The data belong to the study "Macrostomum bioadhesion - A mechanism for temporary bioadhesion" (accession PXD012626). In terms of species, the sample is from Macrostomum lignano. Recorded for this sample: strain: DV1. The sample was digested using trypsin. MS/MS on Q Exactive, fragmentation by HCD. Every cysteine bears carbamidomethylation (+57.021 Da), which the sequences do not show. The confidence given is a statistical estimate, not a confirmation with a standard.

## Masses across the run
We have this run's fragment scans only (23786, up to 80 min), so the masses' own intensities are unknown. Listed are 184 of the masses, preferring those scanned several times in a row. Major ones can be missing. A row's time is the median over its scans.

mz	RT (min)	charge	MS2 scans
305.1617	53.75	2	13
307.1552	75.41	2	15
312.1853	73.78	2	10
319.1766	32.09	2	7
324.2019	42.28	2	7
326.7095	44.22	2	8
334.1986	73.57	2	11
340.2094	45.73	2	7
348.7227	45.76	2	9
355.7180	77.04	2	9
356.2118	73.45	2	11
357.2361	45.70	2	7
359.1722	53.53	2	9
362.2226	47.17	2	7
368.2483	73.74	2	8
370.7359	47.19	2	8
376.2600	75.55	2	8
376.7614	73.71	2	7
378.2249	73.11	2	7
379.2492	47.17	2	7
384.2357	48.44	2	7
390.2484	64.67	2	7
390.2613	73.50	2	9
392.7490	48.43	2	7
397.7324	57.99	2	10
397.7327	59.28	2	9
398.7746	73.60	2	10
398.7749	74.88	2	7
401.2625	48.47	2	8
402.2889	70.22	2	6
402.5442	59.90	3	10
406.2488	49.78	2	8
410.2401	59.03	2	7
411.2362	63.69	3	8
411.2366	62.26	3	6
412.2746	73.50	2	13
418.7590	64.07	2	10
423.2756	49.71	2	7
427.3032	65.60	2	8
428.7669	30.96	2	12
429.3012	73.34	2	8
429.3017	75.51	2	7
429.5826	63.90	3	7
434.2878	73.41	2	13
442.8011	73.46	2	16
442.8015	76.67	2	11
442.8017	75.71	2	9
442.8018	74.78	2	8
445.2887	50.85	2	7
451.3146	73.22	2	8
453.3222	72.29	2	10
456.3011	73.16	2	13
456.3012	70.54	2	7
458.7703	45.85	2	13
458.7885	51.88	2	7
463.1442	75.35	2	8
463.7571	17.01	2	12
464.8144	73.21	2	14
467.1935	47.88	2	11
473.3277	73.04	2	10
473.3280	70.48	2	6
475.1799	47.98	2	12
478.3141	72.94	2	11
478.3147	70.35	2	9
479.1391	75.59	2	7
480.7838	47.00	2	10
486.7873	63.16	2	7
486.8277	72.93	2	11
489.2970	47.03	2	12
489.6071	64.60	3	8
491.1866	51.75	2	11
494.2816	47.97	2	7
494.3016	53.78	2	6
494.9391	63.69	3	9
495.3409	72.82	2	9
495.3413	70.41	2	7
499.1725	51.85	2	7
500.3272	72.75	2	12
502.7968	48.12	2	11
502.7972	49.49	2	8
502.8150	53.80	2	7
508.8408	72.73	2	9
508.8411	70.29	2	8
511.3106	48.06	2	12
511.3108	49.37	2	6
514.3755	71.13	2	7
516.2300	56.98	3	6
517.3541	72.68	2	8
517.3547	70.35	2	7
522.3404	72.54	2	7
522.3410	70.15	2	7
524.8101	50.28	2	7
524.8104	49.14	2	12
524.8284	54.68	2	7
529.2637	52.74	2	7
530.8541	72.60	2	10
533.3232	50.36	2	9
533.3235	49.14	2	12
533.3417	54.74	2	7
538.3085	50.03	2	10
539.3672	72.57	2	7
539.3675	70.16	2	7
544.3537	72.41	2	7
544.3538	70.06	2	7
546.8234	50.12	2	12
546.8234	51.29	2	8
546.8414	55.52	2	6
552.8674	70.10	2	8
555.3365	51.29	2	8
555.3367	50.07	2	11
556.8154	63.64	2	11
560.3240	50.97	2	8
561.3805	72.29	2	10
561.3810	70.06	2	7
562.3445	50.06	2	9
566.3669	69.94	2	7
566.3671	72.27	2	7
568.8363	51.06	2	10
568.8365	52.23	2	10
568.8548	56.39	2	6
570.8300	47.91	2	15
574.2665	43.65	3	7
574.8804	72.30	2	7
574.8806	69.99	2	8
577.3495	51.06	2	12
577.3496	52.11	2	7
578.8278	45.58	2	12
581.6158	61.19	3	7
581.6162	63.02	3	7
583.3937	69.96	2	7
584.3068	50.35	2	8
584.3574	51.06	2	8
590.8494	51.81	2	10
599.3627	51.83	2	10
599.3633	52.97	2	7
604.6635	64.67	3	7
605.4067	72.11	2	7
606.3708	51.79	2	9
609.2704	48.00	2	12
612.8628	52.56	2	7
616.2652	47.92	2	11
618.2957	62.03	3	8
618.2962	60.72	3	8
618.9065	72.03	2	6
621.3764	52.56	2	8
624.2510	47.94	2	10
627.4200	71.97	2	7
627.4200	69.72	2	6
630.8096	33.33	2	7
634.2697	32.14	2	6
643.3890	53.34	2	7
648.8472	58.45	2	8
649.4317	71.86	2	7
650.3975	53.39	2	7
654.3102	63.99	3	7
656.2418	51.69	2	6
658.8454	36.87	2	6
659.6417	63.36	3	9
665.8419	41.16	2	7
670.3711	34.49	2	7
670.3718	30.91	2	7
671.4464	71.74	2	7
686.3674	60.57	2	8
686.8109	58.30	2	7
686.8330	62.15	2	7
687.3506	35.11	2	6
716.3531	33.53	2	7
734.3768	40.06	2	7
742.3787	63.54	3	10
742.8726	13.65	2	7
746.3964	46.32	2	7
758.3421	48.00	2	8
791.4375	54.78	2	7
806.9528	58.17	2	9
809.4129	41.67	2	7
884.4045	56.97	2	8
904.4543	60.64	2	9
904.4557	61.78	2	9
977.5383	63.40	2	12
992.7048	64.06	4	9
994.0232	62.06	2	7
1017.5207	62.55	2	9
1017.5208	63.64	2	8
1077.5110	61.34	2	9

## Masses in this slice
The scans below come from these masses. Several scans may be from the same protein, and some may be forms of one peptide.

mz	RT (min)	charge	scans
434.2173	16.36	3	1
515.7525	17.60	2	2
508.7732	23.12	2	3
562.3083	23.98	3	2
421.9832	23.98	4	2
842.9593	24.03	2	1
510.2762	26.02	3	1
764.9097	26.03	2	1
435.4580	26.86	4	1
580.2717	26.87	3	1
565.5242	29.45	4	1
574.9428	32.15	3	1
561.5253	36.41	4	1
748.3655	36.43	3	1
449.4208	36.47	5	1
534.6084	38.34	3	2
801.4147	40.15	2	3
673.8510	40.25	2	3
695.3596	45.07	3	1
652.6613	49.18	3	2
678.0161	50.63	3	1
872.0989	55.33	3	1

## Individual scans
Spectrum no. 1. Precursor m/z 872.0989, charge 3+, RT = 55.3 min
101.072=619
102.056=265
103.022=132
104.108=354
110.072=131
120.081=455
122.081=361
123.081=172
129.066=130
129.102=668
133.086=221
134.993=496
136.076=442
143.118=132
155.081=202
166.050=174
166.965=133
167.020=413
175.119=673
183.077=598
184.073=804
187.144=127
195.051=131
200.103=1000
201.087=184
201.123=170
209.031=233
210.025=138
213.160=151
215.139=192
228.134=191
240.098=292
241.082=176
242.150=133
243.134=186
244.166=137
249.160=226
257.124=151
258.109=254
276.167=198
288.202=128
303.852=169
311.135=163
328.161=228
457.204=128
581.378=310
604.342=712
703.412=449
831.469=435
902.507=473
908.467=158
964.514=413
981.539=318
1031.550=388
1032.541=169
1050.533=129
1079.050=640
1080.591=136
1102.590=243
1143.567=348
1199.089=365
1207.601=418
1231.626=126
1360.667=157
Identified fragments: {"175.119": "y1 +R", "276.167": "y2 +T", "604.342": "y5 +SQL", "703.412": "y6 +V", "831.469": "y7 +Q", "902.507": "y8 +A", "1031.550": "y9 +E", "1102.590": "y10 +A", "1231.626": "y11 +E", "1360.667": "y12 +E", "964.514": "y17^2+", "1050.533": "y19^2+ +GD", "1079.050": "y20^2+ +G", "1143.567": "y21^2+ +E", "1207.601": "y22^2+ +Q", "200.103": "b2 +AQ", "328.161": "b3 +Q", "457.204": "b4 +E", "1199.089": "y22-NH3^2+", "183.077": "b2-NH3", "311.135": "b3-NH3", "187.144": "int(LT-CO)", "201.087": "int(EA)", "215.139": "int(LT)", "228.134": "int(QV)", "240.098": "int(QE-H2O)", "242.150": "int(QL)", "243.134": "int(LE)", "257.124": "int(QQ)", "258.109": "int(QE)", "101.072": "immonium Q", "102.056": "immonium E"}
Suggested sequence: AQQEGGDLGRQLEEAEAQVSQLTR selected as M+1 (confidence 90%)

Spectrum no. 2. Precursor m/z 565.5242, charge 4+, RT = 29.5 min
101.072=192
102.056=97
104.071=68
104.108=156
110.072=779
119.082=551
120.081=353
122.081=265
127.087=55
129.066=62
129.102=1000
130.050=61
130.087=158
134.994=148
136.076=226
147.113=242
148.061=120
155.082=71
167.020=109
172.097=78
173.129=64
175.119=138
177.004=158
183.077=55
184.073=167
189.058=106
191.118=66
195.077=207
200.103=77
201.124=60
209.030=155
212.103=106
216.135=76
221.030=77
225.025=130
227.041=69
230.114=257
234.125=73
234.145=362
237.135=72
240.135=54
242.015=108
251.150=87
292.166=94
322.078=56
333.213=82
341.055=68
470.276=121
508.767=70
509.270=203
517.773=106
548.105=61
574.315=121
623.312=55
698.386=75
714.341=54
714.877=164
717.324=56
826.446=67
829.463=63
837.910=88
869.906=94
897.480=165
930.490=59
Identified fragments: {"147.113": "y1 +K", "234.145": "y2 +S", "333.213": "y3 +V", "470.276": "y4 +H", "698.386": "y6 +LD", "826.446": "y7 +Q", "897.480": "y8 +A", "517.773": "y9^2+ +H", "574.315": "y10^2+ +L", "869.906": "y15^2+", "230.114": "b2 +TQ", "717.324": "b12^2+", "129.102": "y1-H2O", "130.087": "y1-NH3", "216.135": "y2-H2O", "508.767": "y9-H2O^2+", "623.312": "y11-NH3^2+", "837.910": "y15-CH4SO^2+", "212.103": "b2-H2O", "101.072": "immonium Q", "102.056": "immonium E", "110.072": "immonium H", "136.076": "immonium Y"}
Suggested sequence: TQYKAEM(ox)EDLHAQLDHVSK (confidence 99%)

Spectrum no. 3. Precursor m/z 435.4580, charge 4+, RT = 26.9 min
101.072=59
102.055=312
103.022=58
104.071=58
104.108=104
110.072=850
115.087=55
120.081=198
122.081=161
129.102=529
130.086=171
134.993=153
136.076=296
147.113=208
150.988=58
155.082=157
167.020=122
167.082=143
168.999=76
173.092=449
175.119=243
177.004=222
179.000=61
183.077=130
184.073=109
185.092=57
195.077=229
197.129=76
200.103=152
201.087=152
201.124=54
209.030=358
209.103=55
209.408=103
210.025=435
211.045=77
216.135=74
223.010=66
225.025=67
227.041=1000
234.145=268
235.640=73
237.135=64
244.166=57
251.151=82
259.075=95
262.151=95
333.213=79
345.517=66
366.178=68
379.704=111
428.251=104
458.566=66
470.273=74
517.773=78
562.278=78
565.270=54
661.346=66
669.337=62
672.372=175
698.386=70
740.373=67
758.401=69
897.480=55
Against scan 2, the neutral mass is about 520.26 Da lighter. Recurring here: scan 2's y1, y2, y3, y4, y6, y8 and y9^2+.
Identified fragments: {"147.113": "y1 +K", "234.145": "y2 +S", "333.213": "y3 +V", "470.273": "y4 +H", "235.640": "y4^2+", "698.386": "y6 +LD", "897.480": "y8 +AQ", "517.773": "y9^2+ +H", "345.517": "y9^3+", "201.087": "b2 +AE", "129.102": "y1-H2O", "130.086": "y1-NH3", "216.135": "y2-H2O", "183.077": "b2-H2O", "173.092": "a2", "366.178": "int(DLH)", "101.072": "immonium Q", "102.055": "immonium E", "110.072": "immonium H"}
Suggested sequence: AEM(ox)EDLHAQLDHVSK (confidence 99%)

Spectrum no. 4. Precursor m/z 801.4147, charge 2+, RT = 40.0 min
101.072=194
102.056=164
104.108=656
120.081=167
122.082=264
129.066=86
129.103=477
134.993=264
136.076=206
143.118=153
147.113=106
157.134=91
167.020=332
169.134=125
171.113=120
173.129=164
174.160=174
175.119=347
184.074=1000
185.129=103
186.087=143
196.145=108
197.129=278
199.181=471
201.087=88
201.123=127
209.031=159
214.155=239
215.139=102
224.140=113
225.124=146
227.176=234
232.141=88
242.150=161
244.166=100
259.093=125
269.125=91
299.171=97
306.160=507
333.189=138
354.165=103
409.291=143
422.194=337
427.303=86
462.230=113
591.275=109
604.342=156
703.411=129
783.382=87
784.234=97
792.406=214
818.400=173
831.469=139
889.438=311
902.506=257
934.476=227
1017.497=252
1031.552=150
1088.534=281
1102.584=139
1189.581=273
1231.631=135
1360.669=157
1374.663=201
Identified fragments: {"175.119": "y1 +R", "604.342": "y5", "703.411": "y6 +V", "831.469": "y7 +Q", "902.506": "y8 +A", "1031.552": "y9 +E", "1102.584": "y10 +A", "1231.631": "y11 +E", "1360.669": "y12 +E", "242.150": "b2 +QL", "224.140": "b2-H2O", "225.124": "b2-NH3", "354.165": "b3-NH3", "101.072": "a1", "214.155": "a2", "792.406": "precursor-H2O^2+", "299.171": "int(AQV)", "102.056": "immonium E"}
Suggested sequence: QLEEAEAQVSQLTR (confidence 99%)

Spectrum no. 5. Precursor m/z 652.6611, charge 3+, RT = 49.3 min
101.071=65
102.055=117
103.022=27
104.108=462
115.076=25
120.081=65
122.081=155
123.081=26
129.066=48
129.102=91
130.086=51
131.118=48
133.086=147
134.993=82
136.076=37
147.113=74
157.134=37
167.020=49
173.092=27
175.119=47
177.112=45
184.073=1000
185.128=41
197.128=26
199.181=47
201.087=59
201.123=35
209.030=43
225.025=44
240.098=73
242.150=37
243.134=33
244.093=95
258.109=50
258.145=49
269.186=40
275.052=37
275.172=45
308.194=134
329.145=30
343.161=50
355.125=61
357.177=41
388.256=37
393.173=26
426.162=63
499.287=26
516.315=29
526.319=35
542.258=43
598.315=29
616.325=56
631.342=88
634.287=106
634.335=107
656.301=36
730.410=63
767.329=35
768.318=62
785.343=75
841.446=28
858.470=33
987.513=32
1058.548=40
Identified fragments: {"147.113": "y1 +K", "275.172": "y2 +Q", "388.256": "y3 +L", "516.315": "y4 +Q", "631.342": "y5 +D", "730.410": "y6 +V", "858.470": "y7 +Q", "987.513": "y8 +E", "1058.548": "y9 +A", "542.258": "b5", "656.301": "b6 +N", "785.343": "b7 +E", "129.102": "y1-H2O", "130.086": "y1-NH3", "258.145": "y2-NH3", "499.287": "y4-NH3", "841.446": "y7-NH3", "240.098": "b2-NH3", "355.125": "b3-NH3", "426.162": "b4-NH3", "767.329": "b7-H2O", "768.318": "b7-NH3", "101.071": "a1", "329.145": "int(AEQ)", "343.161": "int(VNE)", "357.177": "int(NEL)", "102.055": "immonium E"}
Suggested sequence: QQDAVNELAEQVDQLQK (confidence 99%)

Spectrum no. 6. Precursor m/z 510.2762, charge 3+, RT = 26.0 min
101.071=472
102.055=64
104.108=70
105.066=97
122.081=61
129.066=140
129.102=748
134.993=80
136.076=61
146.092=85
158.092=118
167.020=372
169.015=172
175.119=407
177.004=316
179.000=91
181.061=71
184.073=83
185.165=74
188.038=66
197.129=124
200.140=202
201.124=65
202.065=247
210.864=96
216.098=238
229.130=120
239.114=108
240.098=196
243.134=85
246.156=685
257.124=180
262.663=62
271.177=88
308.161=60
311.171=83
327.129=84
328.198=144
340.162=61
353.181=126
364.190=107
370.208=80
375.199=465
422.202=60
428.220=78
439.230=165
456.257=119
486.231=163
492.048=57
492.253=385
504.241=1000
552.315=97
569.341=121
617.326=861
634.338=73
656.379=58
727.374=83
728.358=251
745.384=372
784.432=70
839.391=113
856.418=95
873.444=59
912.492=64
Identified fragments: {"175.119": "y1 +R", "246.156": "y2 +A", "375.199": "y3 +E", "504.241": "y4 +E", "617.326": "y5 +L", "745.384": "y6 +Q", "873.444": "y7 +Q", "200.140": "b2 +AK", "328.198": "b3 +Q", "456.257": "b4 +Q", "569.341": "b5 +L", "656.379": "b6 +S", "784.432": "b7 +Q", "912.492": "b8 +Q", "158.092": "y1-NH3", "229.130": "y2-NH3", "486.231": "y4-H2O", "727.374": "y6-H2O", "728.358": "y6-NH3", "364.190": "y6-H2O^2+", "856.418": "y7-NH3", "428.220": "y7-H2O^2+", "311.171": "b3-NH3", "439.230": "b4-NH3", "552.315": "b5-NH3", "201.124": "int(LS)", "216.098": "int(SQ)", "243.134": "int(LE)", "257.124": "int(QQ)", "370.208": "int(QQL)", "101.071": "immonium Q", "102.055": "immonium E"}
Suggested sequence: AKQQLSQQLEEAR (confidence 95%)

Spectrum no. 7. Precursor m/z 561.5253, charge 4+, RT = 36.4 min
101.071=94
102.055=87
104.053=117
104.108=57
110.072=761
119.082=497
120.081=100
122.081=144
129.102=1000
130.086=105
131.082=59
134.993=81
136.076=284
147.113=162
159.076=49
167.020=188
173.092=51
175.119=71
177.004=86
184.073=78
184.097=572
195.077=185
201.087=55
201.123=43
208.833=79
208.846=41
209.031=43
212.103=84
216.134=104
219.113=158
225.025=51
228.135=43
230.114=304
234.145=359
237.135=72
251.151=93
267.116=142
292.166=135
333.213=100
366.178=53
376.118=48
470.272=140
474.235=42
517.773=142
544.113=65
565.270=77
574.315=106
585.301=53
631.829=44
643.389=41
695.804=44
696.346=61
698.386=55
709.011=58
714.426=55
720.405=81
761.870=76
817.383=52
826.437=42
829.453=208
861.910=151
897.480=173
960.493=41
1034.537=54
Compared with scan 2, the neutral mass is about 16.00 Da lighter. Recurring here: scan 2's y2, y3, y4, y6, y7, y8, y9^2+ and y10^2+. Moved by the same mass, divided by the ion's charge: scan 2's y15^2+ to 861.910.
Identified fragments: {"147.113": "y1 +K", "234.145": "y2 +S", "333.213": "y3 +V", "470.272": "y4 +H", "585.301": "y5 +D", "698.386": "y6 +L", "826.437": "y7 +Q", "897.480": "y8 +A", "1034.537": "y9 +H", "517.773": "y9^2+", "574.315": "y10^2+ +L", "631.829": "y11^2+ +D", "696.346": "y12^2+ +E", "761.870": "y13^2+ +M", "861.910": "y15^2+ +AE", "230.114": "b2 +TQ", "129.102": "y1-H2O", "130.086": "y1-NH3", "216.134": "y2-H2O", "817.383": "y14-H2O^2+", "212.103": "b2-H2O", "173.092": "int(AE-CO)", "201.087": "int(AE)", "237.135": "int(HV)", "251.151": "int(LH)", "292.166": "int(YK)", "366.178": "int(DLH)", "376.118": "int(MED)", "101.071": "immonium Q", "102.055": "immonium E", "104.053": "immonium M", "110.072": "immonium H", "136.076": "immonium Y"}
Suggested sequence: TQYKAEMEDLHAQLDHVSK (confidence 99%)
Further peaks fit a co-eluting peptide: YMDAQLLNR, 2+, precursor 562.28. Ions: y1 175.119, y5 643.389, y6 714.426, y7 829.453, y8 960.493

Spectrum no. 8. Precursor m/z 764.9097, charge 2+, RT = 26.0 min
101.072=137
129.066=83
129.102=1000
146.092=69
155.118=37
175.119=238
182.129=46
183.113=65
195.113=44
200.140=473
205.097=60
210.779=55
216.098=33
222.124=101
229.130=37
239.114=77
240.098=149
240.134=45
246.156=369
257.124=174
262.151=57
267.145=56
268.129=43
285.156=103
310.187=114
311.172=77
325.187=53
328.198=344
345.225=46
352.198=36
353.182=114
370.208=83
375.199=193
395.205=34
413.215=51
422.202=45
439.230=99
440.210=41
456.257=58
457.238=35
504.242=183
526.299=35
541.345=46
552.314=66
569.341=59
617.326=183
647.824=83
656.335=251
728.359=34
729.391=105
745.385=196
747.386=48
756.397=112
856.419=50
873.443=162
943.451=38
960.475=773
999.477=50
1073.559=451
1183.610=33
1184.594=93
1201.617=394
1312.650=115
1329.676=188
Same neutral mass as scan 6, at another charge and at about the same time. Shared peaks include that scan's b5, y1, y2, y3, y4, y5, y6 and y7.
Identified fragments: {"175.119": "y1 +R", "246.156": "y2 +A", "375.199": "y3 +E", "504.242": "y4 +E", "617.326": "y5 +L", "745.385": "y6 +Q", "873.443": "y7 +Q", "960.475": "y8 +S", "1073.559": "y9 +L", "1201.617": "y10 +Q", "1329.676": "y11 +Q", "729.391": "y12^2+ +K", "200.140": "b2 +AK", "328.198": "b3 +Q", "456.257": "b4 +Q", "569.341": "b5 +L", "229.130": "y2-NH3", "728.359": "y6-NH3", "856.419": "y7-NH3", "943.451": "y8-NH3", "1183.610": "y10-H2O", "1184.594": "y10-NH3", "1312.650": "y11-NH3", "656.335": "y11-H2O^2+", "182.129": "b2-H2O", "183.113": "b2-NH3", "310.187": "b3-H2O", "311.172": "b3-NH3", "439.230": "b4-NH3", "552.314": "b5-NH3", "541.345": "a5", "756.397": "precursor-NH3^2+", "216.098": "int(SQ)", "257.124": "int(QQ)", "370.208": "int(QQL)", "457.238": "int(QQLS)", "101.072": "immonium Q"}
Suggested sequence: AKQQLSQQLEEAR (confidence 99%)

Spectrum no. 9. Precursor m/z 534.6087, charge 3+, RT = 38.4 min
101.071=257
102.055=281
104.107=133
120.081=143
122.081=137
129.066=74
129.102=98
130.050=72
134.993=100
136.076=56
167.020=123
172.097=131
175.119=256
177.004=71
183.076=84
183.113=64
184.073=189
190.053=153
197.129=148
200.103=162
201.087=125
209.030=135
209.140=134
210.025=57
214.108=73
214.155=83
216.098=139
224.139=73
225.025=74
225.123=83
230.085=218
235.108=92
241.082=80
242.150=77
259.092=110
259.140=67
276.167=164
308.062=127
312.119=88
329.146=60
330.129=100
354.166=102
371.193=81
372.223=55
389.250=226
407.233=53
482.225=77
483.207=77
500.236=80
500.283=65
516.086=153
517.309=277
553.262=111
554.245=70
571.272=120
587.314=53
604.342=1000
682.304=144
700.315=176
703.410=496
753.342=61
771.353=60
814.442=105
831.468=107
Same neutral mass as scan 4, at another charge, but 2 min earlier. Recurring here: scan 4's b2, y1, y5, y6 and y7.
Identified fragments: {"175.119": "y1 +R", "276.167": "y2 +T", "389.250": "y3 +L", "517.309": "y4 +Q", "604.342": "y5 +S", "703.410": "y6 +V", "831.468": "y7 +Q", "242.150": "b2 +QL", "371.193": "b3 +E", "500.236": "b4 +E", "571.272": "b5 +A", "700.315": "b6 +E", "771.353": "b7 +A", "259.140": "y2-NH3", "372.223": "y3-NH3", "500.283": "y4-NH3", "587.314": "y5-NH3", "814.442": "y7-NH3", "407.233": "y7-H2O^2+", "224.139": "b2-H2O", "225.123": "b2-NH3", "354.166": "b3-NH3", "482.225": "b4-H2O", "483.207": "b4-NH3", "553.262": "b5-H2O", "554.245": "b5-NH3", "682.304": "b6-H2O", "753.342": "b7-H2O", "101.071": "a1", "214.155": "a2", "183.076": "int(EA-H2O)", "200.103": "int(AQ)", "201.087": "int(EA)", "216.098": "int(SQ)", "241.082": "int(EE-H2O)", "259.092": "int(EE)", "312.119": "int(EEA-H2O)", "329.146": "int(EAQ)", "330.129": "int(EEA)", "102.055": "immonium E"}
Suggested sequence: QLEEAEAQVSQLTR (confidence 99%)

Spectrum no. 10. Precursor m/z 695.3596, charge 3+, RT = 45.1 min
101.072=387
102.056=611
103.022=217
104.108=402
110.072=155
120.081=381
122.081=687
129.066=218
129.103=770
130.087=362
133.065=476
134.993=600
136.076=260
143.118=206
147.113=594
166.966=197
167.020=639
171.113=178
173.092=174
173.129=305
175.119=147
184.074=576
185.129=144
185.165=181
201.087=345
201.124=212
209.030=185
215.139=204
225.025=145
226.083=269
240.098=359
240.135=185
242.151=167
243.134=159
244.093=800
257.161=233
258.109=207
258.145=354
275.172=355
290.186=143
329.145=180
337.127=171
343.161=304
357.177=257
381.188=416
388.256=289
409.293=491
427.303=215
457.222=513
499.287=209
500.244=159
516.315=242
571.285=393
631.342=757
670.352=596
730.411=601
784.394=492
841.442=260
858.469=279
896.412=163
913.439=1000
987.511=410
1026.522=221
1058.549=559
Against scan 5, this peptide measures about 128.10 Da heavier. Shared peaks include that scan's y2, y3, y4, y5, y6, y7, y8 and y9. Shifted by that mass: that scan's b5 to 670.352 (b6 here), b6 to 784.394 (b7 here), b7 to 913.439 (b8 here).
Identified fragments: {"147.113": "y1 +K", "275.172": "y2 +Q", "388.256": "y3 +L", "516.315": "y4 +Q", "631.342": "y5 +D", "730.411": "y6 +V", "858.469": "y7 +Q", "987.511": "y8 +E", "1058.549": "y9 +A", "257.161": "b2 +KQ", "500.244": "b4 +QD", "571.285": "b5 +A", "670.352": "b6 +V", "784.394": "b7 +N", "913.439": "b8 +E", "457.222": "b8^2+", "1026.522": "b9 +L", "129.103": "y1-H2O", "130.087": "y1-NH3", "258.145": "y2-NH3", "499.287": "y4-NH3", "841.442": "y7-NH3", "240.135": "b2-NH3", "896.412": "b8-NH3", "143.118": "int(AV-CO)", "171.113": "int(AV)", "173.092": "int(AE-CO)", "185.129": "int(LA)", "201.087": "int(AE)", "215.139": "int(EL-CO)", "240.098": "int(EQ-H2O)", "242.151": "int(QL)", "243.134": "int(EL)", "244.093": "int(QD)", "258.109": "int(EQ)", "329.145": "int(AEQ)", "343.161": "int(VNE)", "357.177": "int(NEL)", "101.072": "immonium Q", "102.056": "immonium E"}
Suggested sequence: KQQDAVNELAEQVDQLQK (confidence 99%)

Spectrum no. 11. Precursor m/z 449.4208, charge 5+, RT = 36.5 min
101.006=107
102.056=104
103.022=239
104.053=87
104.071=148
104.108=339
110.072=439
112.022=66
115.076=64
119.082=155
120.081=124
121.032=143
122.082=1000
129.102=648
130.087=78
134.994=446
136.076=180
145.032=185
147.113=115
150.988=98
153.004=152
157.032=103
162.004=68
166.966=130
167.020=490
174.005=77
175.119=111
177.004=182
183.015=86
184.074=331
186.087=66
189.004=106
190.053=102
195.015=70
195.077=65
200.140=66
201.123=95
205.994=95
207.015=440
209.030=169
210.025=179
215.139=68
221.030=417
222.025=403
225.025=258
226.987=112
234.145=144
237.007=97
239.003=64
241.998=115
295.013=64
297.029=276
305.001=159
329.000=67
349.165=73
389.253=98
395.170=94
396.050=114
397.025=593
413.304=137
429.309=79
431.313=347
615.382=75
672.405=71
Identified fragments: {"147.113": "y1 +K", "234.145": "y2 +S", "129.102": "y1-H2O", "130.087": "y1-NH3", "102.056": "immonium E", "104.053": "immonium M", "110.072": "immonium H", "136.076": "immonium Y"}
Suggested sequence: TQYKAEMEDLHAQLDHVSK (confidence 60%)

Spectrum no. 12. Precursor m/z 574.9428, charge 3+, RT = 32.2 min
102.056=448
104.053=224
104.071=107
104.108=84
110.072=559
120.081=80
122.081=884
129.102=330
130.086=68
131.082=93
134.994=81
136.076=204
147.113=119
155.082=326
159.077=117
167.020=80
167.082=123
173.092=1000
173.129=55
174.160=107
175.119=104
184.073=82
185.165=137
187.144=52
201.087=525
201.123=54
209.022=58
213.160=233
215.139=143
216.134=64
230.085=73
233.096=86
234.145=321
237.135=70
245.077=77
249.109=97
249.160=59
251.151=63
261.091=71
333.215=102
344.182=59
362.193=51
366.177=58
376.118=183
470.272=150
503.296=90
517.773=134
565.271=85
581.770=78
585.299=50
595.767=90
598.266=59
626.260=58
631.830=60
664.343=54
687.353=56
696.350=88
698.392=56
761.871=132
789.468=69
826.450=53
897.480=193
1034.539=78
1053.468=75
Against scan 3, this peptide measures about 16.00 Da lighter. Recurring here: scan 3's b2, y1, y2, y3, y4, y8 and y9^2+.
Identified fragments: {"147.113": "y1 +K", "234.145": "y2 +S", "333.215": "y3 +V", "470.272": "y4 +H", "585.299": "y5 +D", "826.450": "y7 +QL", "897.480": "y8 +A", "1034.539": "y9 +H", "517.773": "y9^2+", "631.830": "y11^2+ +DL", "696.350": "y12^2+ +E", "761.871": "y13^2+ +M", "201.087": "b2 +AE", "129.102": "y1-H2O", "130.086": "y1-NH3", "216.134": "y2-H2O", "173.092": "a2", "233.096": "int(EM-CO)", "237.135": "int(HV)", "245.077": "int(ED)", "251.151": "int(LH)", "261.091": "int(EM)", "366.177": "int(DLH)", "376.118": "int(MED)", "102.056": "immonium E", "104.053": "immonium M", "110.072": "immonium H"}
Suggested sequence: AEMEDLHAQLDHVSK (confidence 99%)

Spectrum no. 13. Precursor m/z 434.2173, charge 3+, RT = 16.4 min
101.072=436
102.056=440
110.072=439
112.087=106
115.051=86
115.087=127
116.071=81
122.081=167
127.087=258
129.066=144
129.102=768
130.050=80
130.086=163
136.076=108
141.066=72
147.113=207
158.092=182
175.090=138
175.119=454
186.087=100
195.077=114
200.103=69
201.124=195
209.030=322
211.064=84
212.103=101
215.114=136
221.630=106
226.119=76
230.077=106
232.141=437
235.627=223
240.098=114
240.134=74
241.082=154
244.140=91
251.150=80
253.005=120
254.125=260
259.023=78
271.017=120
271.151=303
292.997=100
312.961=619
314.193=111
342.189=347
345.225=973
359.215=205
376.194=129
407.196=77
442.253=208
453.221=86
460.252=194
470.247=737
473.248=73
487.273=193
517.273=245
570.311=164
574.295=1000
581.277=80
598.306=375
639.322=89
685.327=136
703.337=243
Identified fragments: {"175.119": "y1 +R", "232.141": "y2 +G", "345.225": "y3 +L", "460.252": "y4 +D", "517.273": "y5 +G", "574.295": "y6 +G", "703.337": "y7 +E", "271.151": "b2 +NR", "342.189": "b3 +A", "470.247": "b4 +Q", "235.627": "b4^2+", "598.306": "b5 +Q", "158.092": "y1-NH3", "215.114": "y2-NH3", "685.327": "y7-H2O", "407.196": "y8-H2O^2+", "254.125": "b2-NH3", "453.221": "b4-NH3", "581.277": "b5-NH3", "314.193": "a3", "442.253": "a4", "570.311": "a5", "115.051": "int(GG)", "200.103": "int(AQ)", "230.077": "int(GGD)", "101.072": "immonium Q", "102.056": "immonium E", "112.087": "immonium R-NH3"}
Suggested sequence: NRAQQEGGDLGR (confidence 99%)

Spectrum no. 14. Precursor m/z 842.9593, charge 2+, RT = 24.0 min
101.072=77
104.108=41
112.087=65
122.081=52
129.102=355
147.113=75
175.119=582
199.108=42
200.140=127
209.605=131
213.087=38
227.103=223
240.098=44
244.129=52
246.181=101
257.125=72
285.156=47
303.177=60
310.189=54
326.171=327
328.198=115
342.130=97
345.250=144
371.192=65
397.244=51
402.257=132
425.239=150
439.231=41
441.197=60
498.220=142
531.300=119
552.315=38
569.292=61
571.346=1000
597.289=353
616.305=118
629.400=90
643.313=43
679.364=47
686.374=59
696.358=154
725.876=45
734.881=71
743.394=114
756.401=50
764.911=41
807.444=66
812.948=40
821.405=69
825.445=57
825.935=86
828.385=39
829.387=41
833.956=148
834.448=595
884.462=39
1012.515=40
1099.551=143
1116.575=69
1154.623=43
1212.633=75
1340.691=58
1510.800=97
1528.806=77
Against scan 6, this peptide measures about 156.10 Da heavier. Recurring here: that scan's b2, b3 and y1. Moved by the same mass: that scan's y2 to 402.257 (y3 here), y3 to 531.300 (y4 here).
Identified fragments: {"175.119": "y1 +R", "402.257": "y3 +AR", "531.300": "y4 +E", "1116.575": "y9", "679.364": "y11^2+ +QL", "743.394": "y12^2+ +Q", "807.444": "y13^2+ +K", "200.140": "b2 +AK", "328.198": "b3 +Q", "1154.623": "b10", "1510.800": "b13 +EAR", "643.313": "y5-NH3", "756.401": "y6-NH3", "884.462": "y7-NH3", "1012.515": "y8-NH3", "1099.551": "y9-NH3", "1212.633": "y10-NH3", "1340.691": "y11-NH3", "734.881": "y12-NH3^2+", "310.189": "b3-H2O", "439.231": "b4-NH3", "552.315": "b5-NH3", "833.956": "precursor-H2O^2+", "834.448": "precursor-NH3^2+", "371.192": "int(QLE)", "101.072": "immonium Q", "112.087": "immonium R-NH3"}
Suggested sequence: AKQQLSQQLEEARR (confidence 99%)

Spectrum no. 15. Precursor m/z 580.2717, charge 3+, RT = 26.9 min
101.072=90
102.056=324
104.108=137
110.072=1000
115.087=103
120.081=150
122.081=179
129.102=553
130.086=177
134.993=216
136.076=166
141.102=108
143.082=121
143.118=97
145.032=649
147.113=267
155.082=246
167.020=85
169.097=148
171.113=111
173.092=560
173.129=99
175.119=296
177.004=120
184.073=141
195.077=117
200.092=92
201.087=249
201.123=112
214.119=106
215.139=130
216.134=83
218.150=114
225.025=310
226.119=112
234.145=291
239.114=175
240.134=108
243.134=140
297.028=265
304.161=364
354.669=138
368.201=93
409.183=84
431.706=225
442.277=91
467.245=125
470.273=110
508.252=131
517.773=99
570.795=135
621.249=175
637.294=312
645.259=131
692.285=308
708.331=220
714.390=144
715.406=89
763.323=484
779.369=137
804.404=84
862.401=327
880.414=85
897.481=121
The same neutral mass as scan 3, in a different charge state and at about the same time. Recurring here: scan 3's b2, y1, y2, y4, y8 and y9^2+.
Identified fragments: {"147.113": "y1 +K", "234.145": "y2 +S", "470.273": "y4 +HV", "897.481": "y8", "517.773": "y9^2+ +H", "201.087": "b2 +AE", "129.102": "y1-H2O", "130.086": "y1-NH3", "216.134": "y2-H2O", "173.092": "a2", "101.072": "immonium Q", "102.056": "immonium E", "110.072": "immonium H"}
Suggested sequence: AEM(ox)EDLHAQLDHVSK (confidence 90%)

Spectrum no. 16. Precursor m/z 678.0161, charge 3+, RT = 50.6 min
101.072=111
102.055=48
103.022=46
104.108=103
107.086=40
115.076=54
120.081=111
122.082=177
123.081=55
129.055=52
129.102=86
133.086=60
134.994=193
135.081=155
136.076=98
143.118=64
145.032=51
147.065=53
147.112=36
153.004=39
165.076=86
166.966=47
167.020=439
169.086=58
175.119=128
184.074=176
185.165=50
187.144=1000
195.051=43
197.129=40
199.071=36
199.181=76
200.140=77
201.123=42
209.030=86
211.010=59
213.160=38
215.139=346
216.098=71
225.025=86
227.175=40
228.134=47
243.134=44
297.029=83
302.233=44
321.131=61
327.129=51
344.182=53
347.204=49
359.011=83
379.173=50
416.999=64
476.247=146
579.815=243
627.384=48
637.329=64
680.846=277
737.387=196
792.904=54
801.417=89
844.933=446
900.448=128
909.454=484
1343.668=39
Identified fragments: {"175.119": "y1 +R", "347.204": "y3 +AT", "476.247": "y4 +E", "579.815": "y10^2+", "637.329": "y11^2+ +D", "680.846": "y12^2+ +S", "737.387": "y13^2+ +L", "801.417": "y14^2+ +Q", "844.933": "y15^2+ +S", "909.454": "y16^2+ +E", "215.139": "b2 +TL", "344.182": "b3 +E", "900.448": "y8-NH3", "1343.668": "y12-NH3", "792.904": "y14-NH3^2+", "197.129": "b2-H2O", "187.144": "a2", "201.123": "int(LS)", "216.098": "int(SQ)", "243.134": "int(LE)", "101.072": "immonium Q", "102.055": "immonium E"}
Suggested sequence: TLESQLSDLQGRLDEATR (confidence 99%)

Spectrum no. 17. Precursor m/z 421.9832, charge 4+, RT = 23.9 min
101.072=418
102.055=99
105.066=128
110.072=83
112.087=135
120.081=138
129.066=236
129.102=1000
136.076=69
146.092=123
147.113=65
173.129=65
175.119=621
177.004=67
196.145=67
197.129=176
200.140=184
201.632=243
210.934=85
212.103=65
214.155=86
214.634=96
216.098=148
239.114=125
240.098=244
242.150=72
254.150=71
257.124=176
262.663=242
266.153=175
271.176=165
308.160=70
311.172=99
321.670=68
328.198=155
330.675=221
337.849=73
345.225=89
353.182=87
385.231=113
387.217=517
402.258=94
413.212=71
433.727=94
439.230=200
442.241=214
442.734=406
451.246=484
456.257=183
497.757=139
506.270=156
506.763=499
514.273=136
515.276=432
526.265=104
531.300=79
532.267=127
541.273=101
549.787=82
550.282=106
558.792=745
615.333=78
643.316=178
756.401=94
Same neutral mass as scan 14, at another charge and at about the same time. Shared peaks include scan 14's b2, b3, y1, y3 and y4.
Identified fragments: {"175.119": "y1 +R", "402.258": "y3 +AR", "201.632": "y3^2+", "531.300": "y4 +E", "266.153": "y4^2+", "330.675": "y5^2+ +E", "387.217": "y6^2+ +L", "451.246": "y7^2+ +Q", "515.276": "y8^2+ +Q", "558.792": "y9^2+ +S", "615.333": "y10^2+ +L", "200.140": "b2 +AK", "328.198": "b3 +Q", "456.257": "b4 +Q", "385.231": "y3-NH3", "514.273": "y4-NH3", "643.316": "y5-NH3", "321.670": "y5-H2O^2+", "756.401": "y6-NH3", "442.241": "y7-H2O^2+", "442.734": "y7-NH3^2+", "506.270": "y8-H2O^2+", "506.763": "y8-NH3^2+", "549.787": "y9-H2O^2+", "550.282": "y9-NH3^2+", "311.172": "b3-NH3", "439.230": "b4-NH3", "214.155": "int(QL-CO)", "216.098": "int(SQ)", "242.150": "int(QL)", "257.124": "int(QQ)", "101.072": "immonium Q", "102.055": "immonium E", "112.087": "immonium R-NH3"}
Suggested sequence: AKQQLSQQLEEARR (confidence 98%)

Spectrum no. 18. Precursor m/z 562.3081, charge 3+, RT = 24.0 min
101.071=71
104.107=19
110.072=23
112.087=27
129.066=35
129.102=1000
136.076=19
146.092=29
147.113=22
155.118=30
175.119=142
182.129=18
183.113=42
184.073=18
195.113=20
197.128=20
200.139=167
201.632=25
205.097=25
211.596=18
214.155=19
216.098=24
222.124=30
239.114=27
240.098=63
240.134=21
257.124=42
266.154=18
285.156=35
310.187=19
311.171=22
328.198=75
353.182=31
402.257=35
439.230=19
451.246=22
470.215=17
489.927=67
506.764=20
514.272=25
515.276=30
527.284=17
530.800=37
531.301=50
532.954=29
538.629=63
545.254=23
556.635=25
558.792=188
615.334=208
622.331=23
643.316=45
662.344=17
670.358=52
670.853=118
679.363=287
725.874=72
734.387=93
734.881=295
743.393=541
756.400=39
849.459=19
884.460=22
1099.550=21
Same neutral mass as scan 17, in a different charge state and at about the same time. Shared peaks include scan 17's y3, y3^2+, y4, y4^2+, y7^2+, y8^2+, y9^2+ and y10^2+.
Identified fragments: {"175.119": "y1 +R", "402.257": "y3 +AR", "201.632": "y3^2+", "531.301": "y4 +E", "266.154": "y4^2+", "451.246": "y7^2+ +QLE", "515.276": "y8^2+ +Q", "558.792": "y9^2+ +S", "615.334": "y10^2+ +L", "679.363": "y11^2+ +Q", "743.393": "y12^2+ +Q", "538.629": "y13^3+ +K", "200.139": "b2 +AK", "328.198": "b3 +Q", "514.272": "y4-NH3", "643.316": "y5-NH3", "756.400": "y6-NH3", "884.460": "y7-NH3", "506.764": "y8-NH3^2+", "1099.550": "y9-NH3", "670.358": "y11-H2O^2+", "670.853": "y11-NH3^2+", "734.387": "y12-H2O^2+", "734.881": "y12-NH3^2+", "182.129": "b2-H2O", "183.113": "b2-NH3", "310.187": "b3-H2O", "311.171": "b3-NH3", "439.230": "b4-NH3", "556.635": "precursor-NH3^3+", "216.098": "int(SQ)", "257.124": "int(QQ)", "101.071": "immonium Q", "112.087": "immonium R-NH3"}
Suggested sequence: AKQQLSQQLEEARR (confidence 99%)

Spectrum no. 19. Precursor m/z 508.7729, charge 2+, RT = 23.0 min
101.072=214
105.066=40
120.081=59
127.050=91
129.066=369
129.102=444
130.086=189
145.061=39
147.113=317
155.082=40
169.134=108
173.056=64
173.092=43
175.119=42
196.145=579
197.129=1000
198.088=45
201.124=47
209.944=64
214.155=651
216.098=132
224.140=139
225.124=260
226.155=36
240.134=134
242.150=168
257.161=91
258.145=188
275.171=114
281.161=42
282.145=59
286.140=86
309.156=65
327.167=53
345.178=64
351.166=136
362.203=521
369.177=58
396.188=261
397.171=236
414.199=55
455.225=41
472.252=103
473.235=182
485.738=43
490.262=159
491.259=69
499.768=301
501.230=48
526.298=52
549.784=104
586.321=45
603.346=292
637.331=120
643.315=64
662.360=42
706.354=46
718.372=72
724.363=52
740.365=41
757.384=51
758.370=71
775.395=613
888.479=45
Identified fragments: {"147.113": "y1 +K", "275.171": "y2 +Q", "362.203": "y3 +S", "490.262": "y4 +Q", "603.346": "y5 +L", "718.372": "y6 +D", "775.395": "y7 +G", "888.479": "y8 +I", "242.150": "b2 +QI", "414.199": "b4 +GD", "129.102": "y1-H2O", "130.086": "y1-NH3", "257.161": "y2-H2O", "258.145": "y2-NH3", "345.178": "y3-NH3", "472.252": "y4-H2O", "473.235": "y4-NH3", "586.321": "y5-NH3", "757.384": "y7-H2O", "758.370": "y7-NH3", "224.140": "b2-H2O", "225.124": "b2-NH3", "281.161": "b3-H2O", "282.145": "b3-NH3", "396.188": "b4-H2O", "397.171": "b4-NH3", "637.331": "b6-H2O", "724.363": "b7-H2O", "101.072": "a1", "214.155": "a2", "499.768": "precursor-H2O^2+", "145.061": "int(GD-CO)", "173.056": "int(GD)", "198.088": "int(QS-H2O)", "216.098": "int(QS)", "286.140": "int(IGD)"}
Suggested sequence: QIGDLQSQK (confidence 99%)

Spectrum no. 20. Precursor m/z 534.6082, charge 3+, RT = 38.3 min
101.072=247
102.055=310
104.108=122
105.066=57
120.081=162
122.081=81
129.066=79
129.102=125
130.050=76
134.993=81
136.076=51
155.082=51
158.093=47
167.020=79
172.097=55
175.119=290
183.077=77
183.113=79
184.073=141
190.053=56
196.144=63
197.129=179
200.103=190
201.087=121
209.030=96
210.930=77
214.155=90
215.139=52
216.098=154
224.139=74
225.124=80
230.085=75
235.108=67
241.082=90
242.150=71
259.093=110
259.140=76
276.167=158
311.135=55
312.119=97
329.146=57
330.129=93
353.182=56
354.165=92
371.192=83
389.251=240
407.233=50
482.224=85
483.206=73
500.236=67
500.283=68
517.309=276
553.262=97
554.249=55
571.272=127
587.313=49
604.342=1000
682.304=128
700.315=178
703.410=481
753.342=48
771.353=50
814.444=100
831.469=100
Same precursor as scan 9 and at about the same time. The peaks in common include that scan's b7, y1, y2, y3, y4, y5, y6 and y7.
Identified fragments: {"175.119": "y1 +R", "276.167": "y2 +T", "389.251": "y3 +L", "517.309": "y4 +Q", "604.342": "y5 +S", "703.410": "y6 +V", "831.469": "y7 +Q", "242.150": "b2 +QL", "371.192": "b3 +E", "500.236": "b4 +E", "571.272": "b5 +A", "700.315": "b6 +E", "771.353": "b7 +A", "158.093": "y1-NH3", "259.140": "y2-NH3", "500.283": "y4-NH3", "587.313": "y5-NH3", "814.444": "y7-NH3", "407.233": "y7-H2O^2+", "224.139": "b2-H2O", "225.124": "b2-NH3", "353.182": "b3-H2O", "354.165": "b3-NH3", "482.224": "b4-H2O", "483.206": "b4-NH3", "553.262": "b5-H2O", "554.249": "b5-NH3", "682.304": "b6-H2O", "753.342": "b7-H2O", "101.072": "a1", "214.155": "a2", "183.077": "int(EA-H2O)", "197.129": "int(LT-H2O)", "200.103": "int(AQ)", "201.087": "int(EA)", "215.139": "int(LT)", "216.098": "int(SQ)", "241.082": "int(EE-H2O)", "259.093": "int(EE)", "311.135": "int(EAQ-H2O)", "312.119": "int(EEA-H2O)", "329.146": "int(EAQ)", "330.129": "int(EEA)", "102.055": "immonium E"}
Suggested sequence: QLEEAEAQVSQLTR (confidence 99%)

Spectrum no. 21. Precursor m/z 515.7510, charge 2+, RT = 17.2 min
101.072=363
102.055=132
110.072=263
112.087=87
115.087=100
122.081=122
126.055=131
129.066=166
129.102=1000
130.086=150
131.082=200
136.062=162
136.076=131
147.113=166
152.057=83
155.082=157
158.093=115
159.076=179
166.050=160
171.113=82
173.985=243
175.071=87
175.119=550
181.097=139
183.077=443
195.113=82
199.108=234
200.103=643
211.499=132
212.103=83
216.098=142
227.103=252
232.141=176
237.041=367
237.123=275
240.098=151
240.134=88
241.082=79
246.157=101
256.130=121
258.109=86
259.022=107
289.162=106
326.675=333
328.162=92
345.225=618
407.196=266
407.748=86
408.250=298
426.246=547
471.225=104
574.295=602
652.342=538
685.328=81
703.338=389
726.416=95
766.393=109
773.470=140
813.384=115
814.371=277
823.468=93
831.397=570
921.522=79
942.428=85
Relative to scan 13, this peptide measures about 270.14 Da lighter. Shared peaks include scan 13's y1, y2, y3, y6 and y7. Moved by the same mass: that scan's b4 to 200.103 (b2 here), b5 to 328.162 (b3 here).
Identified fragments: {"175.119": "y1 +R", "232.141": "y2 +G", "345.225": "y3 +L", "574.295": "y6 +GGD", "703.338": "y7 +E", "831.397": "y8 +Q", "200.103": "b2 +AQ", "328.162": "b3 +Q", "158.093": "y1-NH3", "685.328": "y7-H2O", "813.384": "y8-H2O", "814.371": "y8-NH3", "407.196": "y8-H2O^2+", "942.428": "y9-NH3", "471.225": "y9-H2O^2+", "183.077": "b2-NH3", "101.072": "immonium Q", "102.055": "immonium E", "112.087": "immonium R-NH3"}
Suggested sequence: AQQEGGDLGR (confidence 99%)

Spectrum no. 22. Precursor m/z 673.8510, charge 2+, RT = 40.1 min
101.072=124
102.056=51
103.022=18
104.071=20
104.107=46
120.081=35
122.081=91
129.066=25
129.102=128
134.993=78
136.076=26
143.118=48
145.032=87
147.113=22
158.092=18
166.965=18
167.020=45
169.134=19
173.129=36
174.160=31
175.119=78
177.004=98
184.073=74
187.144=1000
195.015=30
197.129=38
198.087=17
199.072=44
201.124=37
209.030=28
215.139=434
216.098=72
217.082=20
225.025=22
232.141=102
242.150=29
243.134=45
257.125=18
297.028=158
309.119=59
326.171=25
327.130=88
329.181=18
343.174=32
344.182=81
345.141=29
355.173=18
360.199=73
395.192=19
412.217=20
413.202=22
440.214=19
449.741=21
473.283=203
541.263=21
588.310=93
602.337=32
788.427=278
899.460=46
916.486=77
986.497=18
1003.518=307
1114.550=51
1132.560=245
Against scan 16, the neutral mass is about 685.34 Da lighter. Shared peaks include scan 16's b2, b3 and y1.
Identified fragments: {"175.119": "y1 +R", "232.141": "y2 +G", "360.199": "y3 +Q", "473.283": "y4 +L", "588.310": "y5 +D", "788.427": "y7 +LS", "916.486": "y8 +Q", "1003.518": "y9 +S", "1132.560": "y10 +E", "215.139": "b2 +TL", "344.182": "b3 +E", "158.092": "y1-NH3", "343.174": "y3-NH3", "899.460": "y8-NH3", "449.741": "y8-H2O^2+", "986.497": "y9-NH3", "1114.550": "y10-H2O", "197.129": "b2-H2O", "326.171": "b3-H2O", "413.202": "b4-H2O", "541.263": "b5-H2O", "187.144": "a2", "173.129": "int(LS-CO)", "198.087": "int(SQ-H2O)", "199.072": "int(ES-H2O)", "201.124": "int(LS)", "216.098": "int(SQ)", "217.082": "int(ES)", "242.150": "int(QL)", "243.134": "int(LE)", "327.130": "int(ESQ-H2O)", "329.181": "int(SQL)", "345.141": "int(ESQ)", "101.072": "immonium Q", "102.056": "immonium E"}
Suggested sequence: TLESQLSDLQGR (confidence 99%)

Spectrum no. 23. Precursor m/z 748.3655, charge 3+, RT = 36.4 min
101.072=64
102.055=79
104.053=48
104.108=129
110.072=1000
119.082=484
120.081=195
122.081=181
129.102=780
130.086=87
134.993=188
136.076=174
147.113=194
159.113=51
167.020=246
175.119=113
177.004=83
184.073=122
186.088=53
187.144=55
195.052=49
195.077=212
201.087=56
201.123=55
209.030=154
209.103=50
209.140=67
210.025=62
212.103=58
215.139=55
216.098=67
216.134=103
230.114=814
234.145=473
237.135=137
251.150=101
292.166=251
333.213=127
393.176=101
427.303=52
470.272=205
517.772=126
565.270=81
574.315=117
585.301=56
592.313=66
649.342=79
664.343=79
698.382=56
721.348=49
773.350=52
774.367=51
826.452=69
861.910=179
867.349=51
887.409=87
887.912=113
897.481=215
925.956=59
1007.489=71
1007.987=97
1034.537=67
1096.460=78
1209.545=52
The same neutral mass as scan 7, in a different charge state and at about the same time. Shared peaks include scan 7's y4, y5, y6, y8, y9, y9^2+, y10^2+ and y15^2+.
Identified fragments: {"147.113": "y1 +K", "234.145": "y2 +S", "333.213": "y3 +V", "470.272": "y4 +H", "585.301": "y5 +D", "698.382": "y6 +L", "897.481": "y8 +AQ", "1034.537": "y9 +H", "517.772": "y9^2+", "574.315": "y10^2+ +L", "861.910": "y15^2+", "925.956": "y16^2+ +K", "1007.489": "y17^2+ +Y", "230.114": "b2 +TQ", "393.176": "b3 +Y", "592.313": "b5 +KA", "721.348": "b6 +E", "1096.460": "b9 +MED", "1209.545": "b10 +L", "773.350": "b13^2+ +HAQ", "887.409": "b15^2+ +LD", "129.102": "y1-H2O", "130.086": "y1-NH3", "216.134": "y2-H2O", "212.103": "b2-H2O", "201.087": "int(AE)", "209.103": "int(HA)", "209.140": "int(HV-CO)", "237.135": "int(HV)", "251.150": "int(LH)", "292.166": "int(YK)", "101.072": "immonium Q", "102.055": "immonium E", "104.053": "immonium M", "110.072": "immonium H", "136.076": "immonium Y", "887.912": "b15^2+ iso1", "1007.987": "y17^2+ iso1"}
Suggested sequence: TQYKAEMEDLHAQLDHVSK (confidence 99%)

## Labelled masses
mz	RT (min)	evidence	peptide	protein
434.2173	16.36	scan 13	NRAQQEGGDLGR	Paramyosin (A0A1I8JI03)
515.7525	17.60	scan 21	AQQEGGDLGR	Paramyosin (A0A1I8JI03)
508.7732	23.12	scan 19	QIGDLQSQK	Paramyosin (A0A1I8JI03)
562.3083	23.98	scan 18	AKQQLSQQLEEARR	Paramyosin (A0A1I8JI03)
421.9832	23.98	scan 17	AKQQLSQQLEEARR	Paramyosin (A0A1I8JI03)
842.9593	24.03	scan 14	AKQQLSQQLEEARR	Paramyosin (A0A1I8JI03)
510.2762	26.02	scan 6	AKQQLSQQLEEAR	Paramyosin (A0A1I8JI03)
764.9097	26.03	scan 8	AKQQLSQQLEEAR	Paramyosin (A0A1I8JI03)
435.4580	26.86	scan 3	AEM(ox)EDLHAQLDHVSK	Paramyosin (A0A1I8JI03)
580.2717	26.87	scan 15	AEM(ox)EDLHAQLDHVSK	Paramyosin (A0A1I8JI03)
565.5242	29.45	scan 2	TQYKAEM(ox)EDLHAQLDHVSK	Paramyosin (A0A1I8JI03)
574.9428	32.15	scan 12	AEMEDLHAQLDHVSK	Paramyosin (A0A1I8JI03)
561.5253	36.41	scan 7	TQYKAEMEDLHAQLDHVSK	Paramyosin (A0A1I8JI03)
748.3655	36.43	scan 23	TQYKAEMEDLHAQLDHVSK	Paramyosin (A0A1I8JI03)
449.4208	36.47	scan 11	TQYKAEMEDLHAQLDHVSK (uncertain)	Paramyosin (A0A1I8JI03), if the peptide is right
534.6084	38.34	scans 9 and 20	QLEEAEAQVSQLTR	Paramyosin (A0A1I8JI03)
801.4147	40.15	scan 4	QLEEAEAQVSQLTR	Paramyosin (A0A1I8JI03)
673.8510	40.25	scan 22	TLESQLSDLQGR	Paramyosin (A0A1I8JI03)
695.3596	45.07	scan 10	KQQDAVNELAEQVDQLQK	Paramyosin (A0A1I8JI03)
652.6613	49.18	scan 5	QQDAVNELAEQVDQLQK	Paramyosin (A0A1I8JI03)
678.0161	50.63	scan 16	TLESQLSDLQGRLDEATR	Paramyosin (A0A1I8JI03)
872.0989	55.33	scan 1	AQQEGGDLGRQLEEAEAQVSQLTR selected as M+1	Paramyosin (A0A1I8JI03)

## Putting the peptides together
- Scans 1, 2, 3, 4, 5, 6, 7, 8, 9, 10, 12, 13, 14, 15, 16, 17, 18, 19, 20, 21, 22 and 23: 13 peptides of Paramyosin (A0A1I8JI03). These scans cover residues 1221-1238, 1248-1266 and 1277-1343 of its 1988 residues. Scan 11 may belong here too.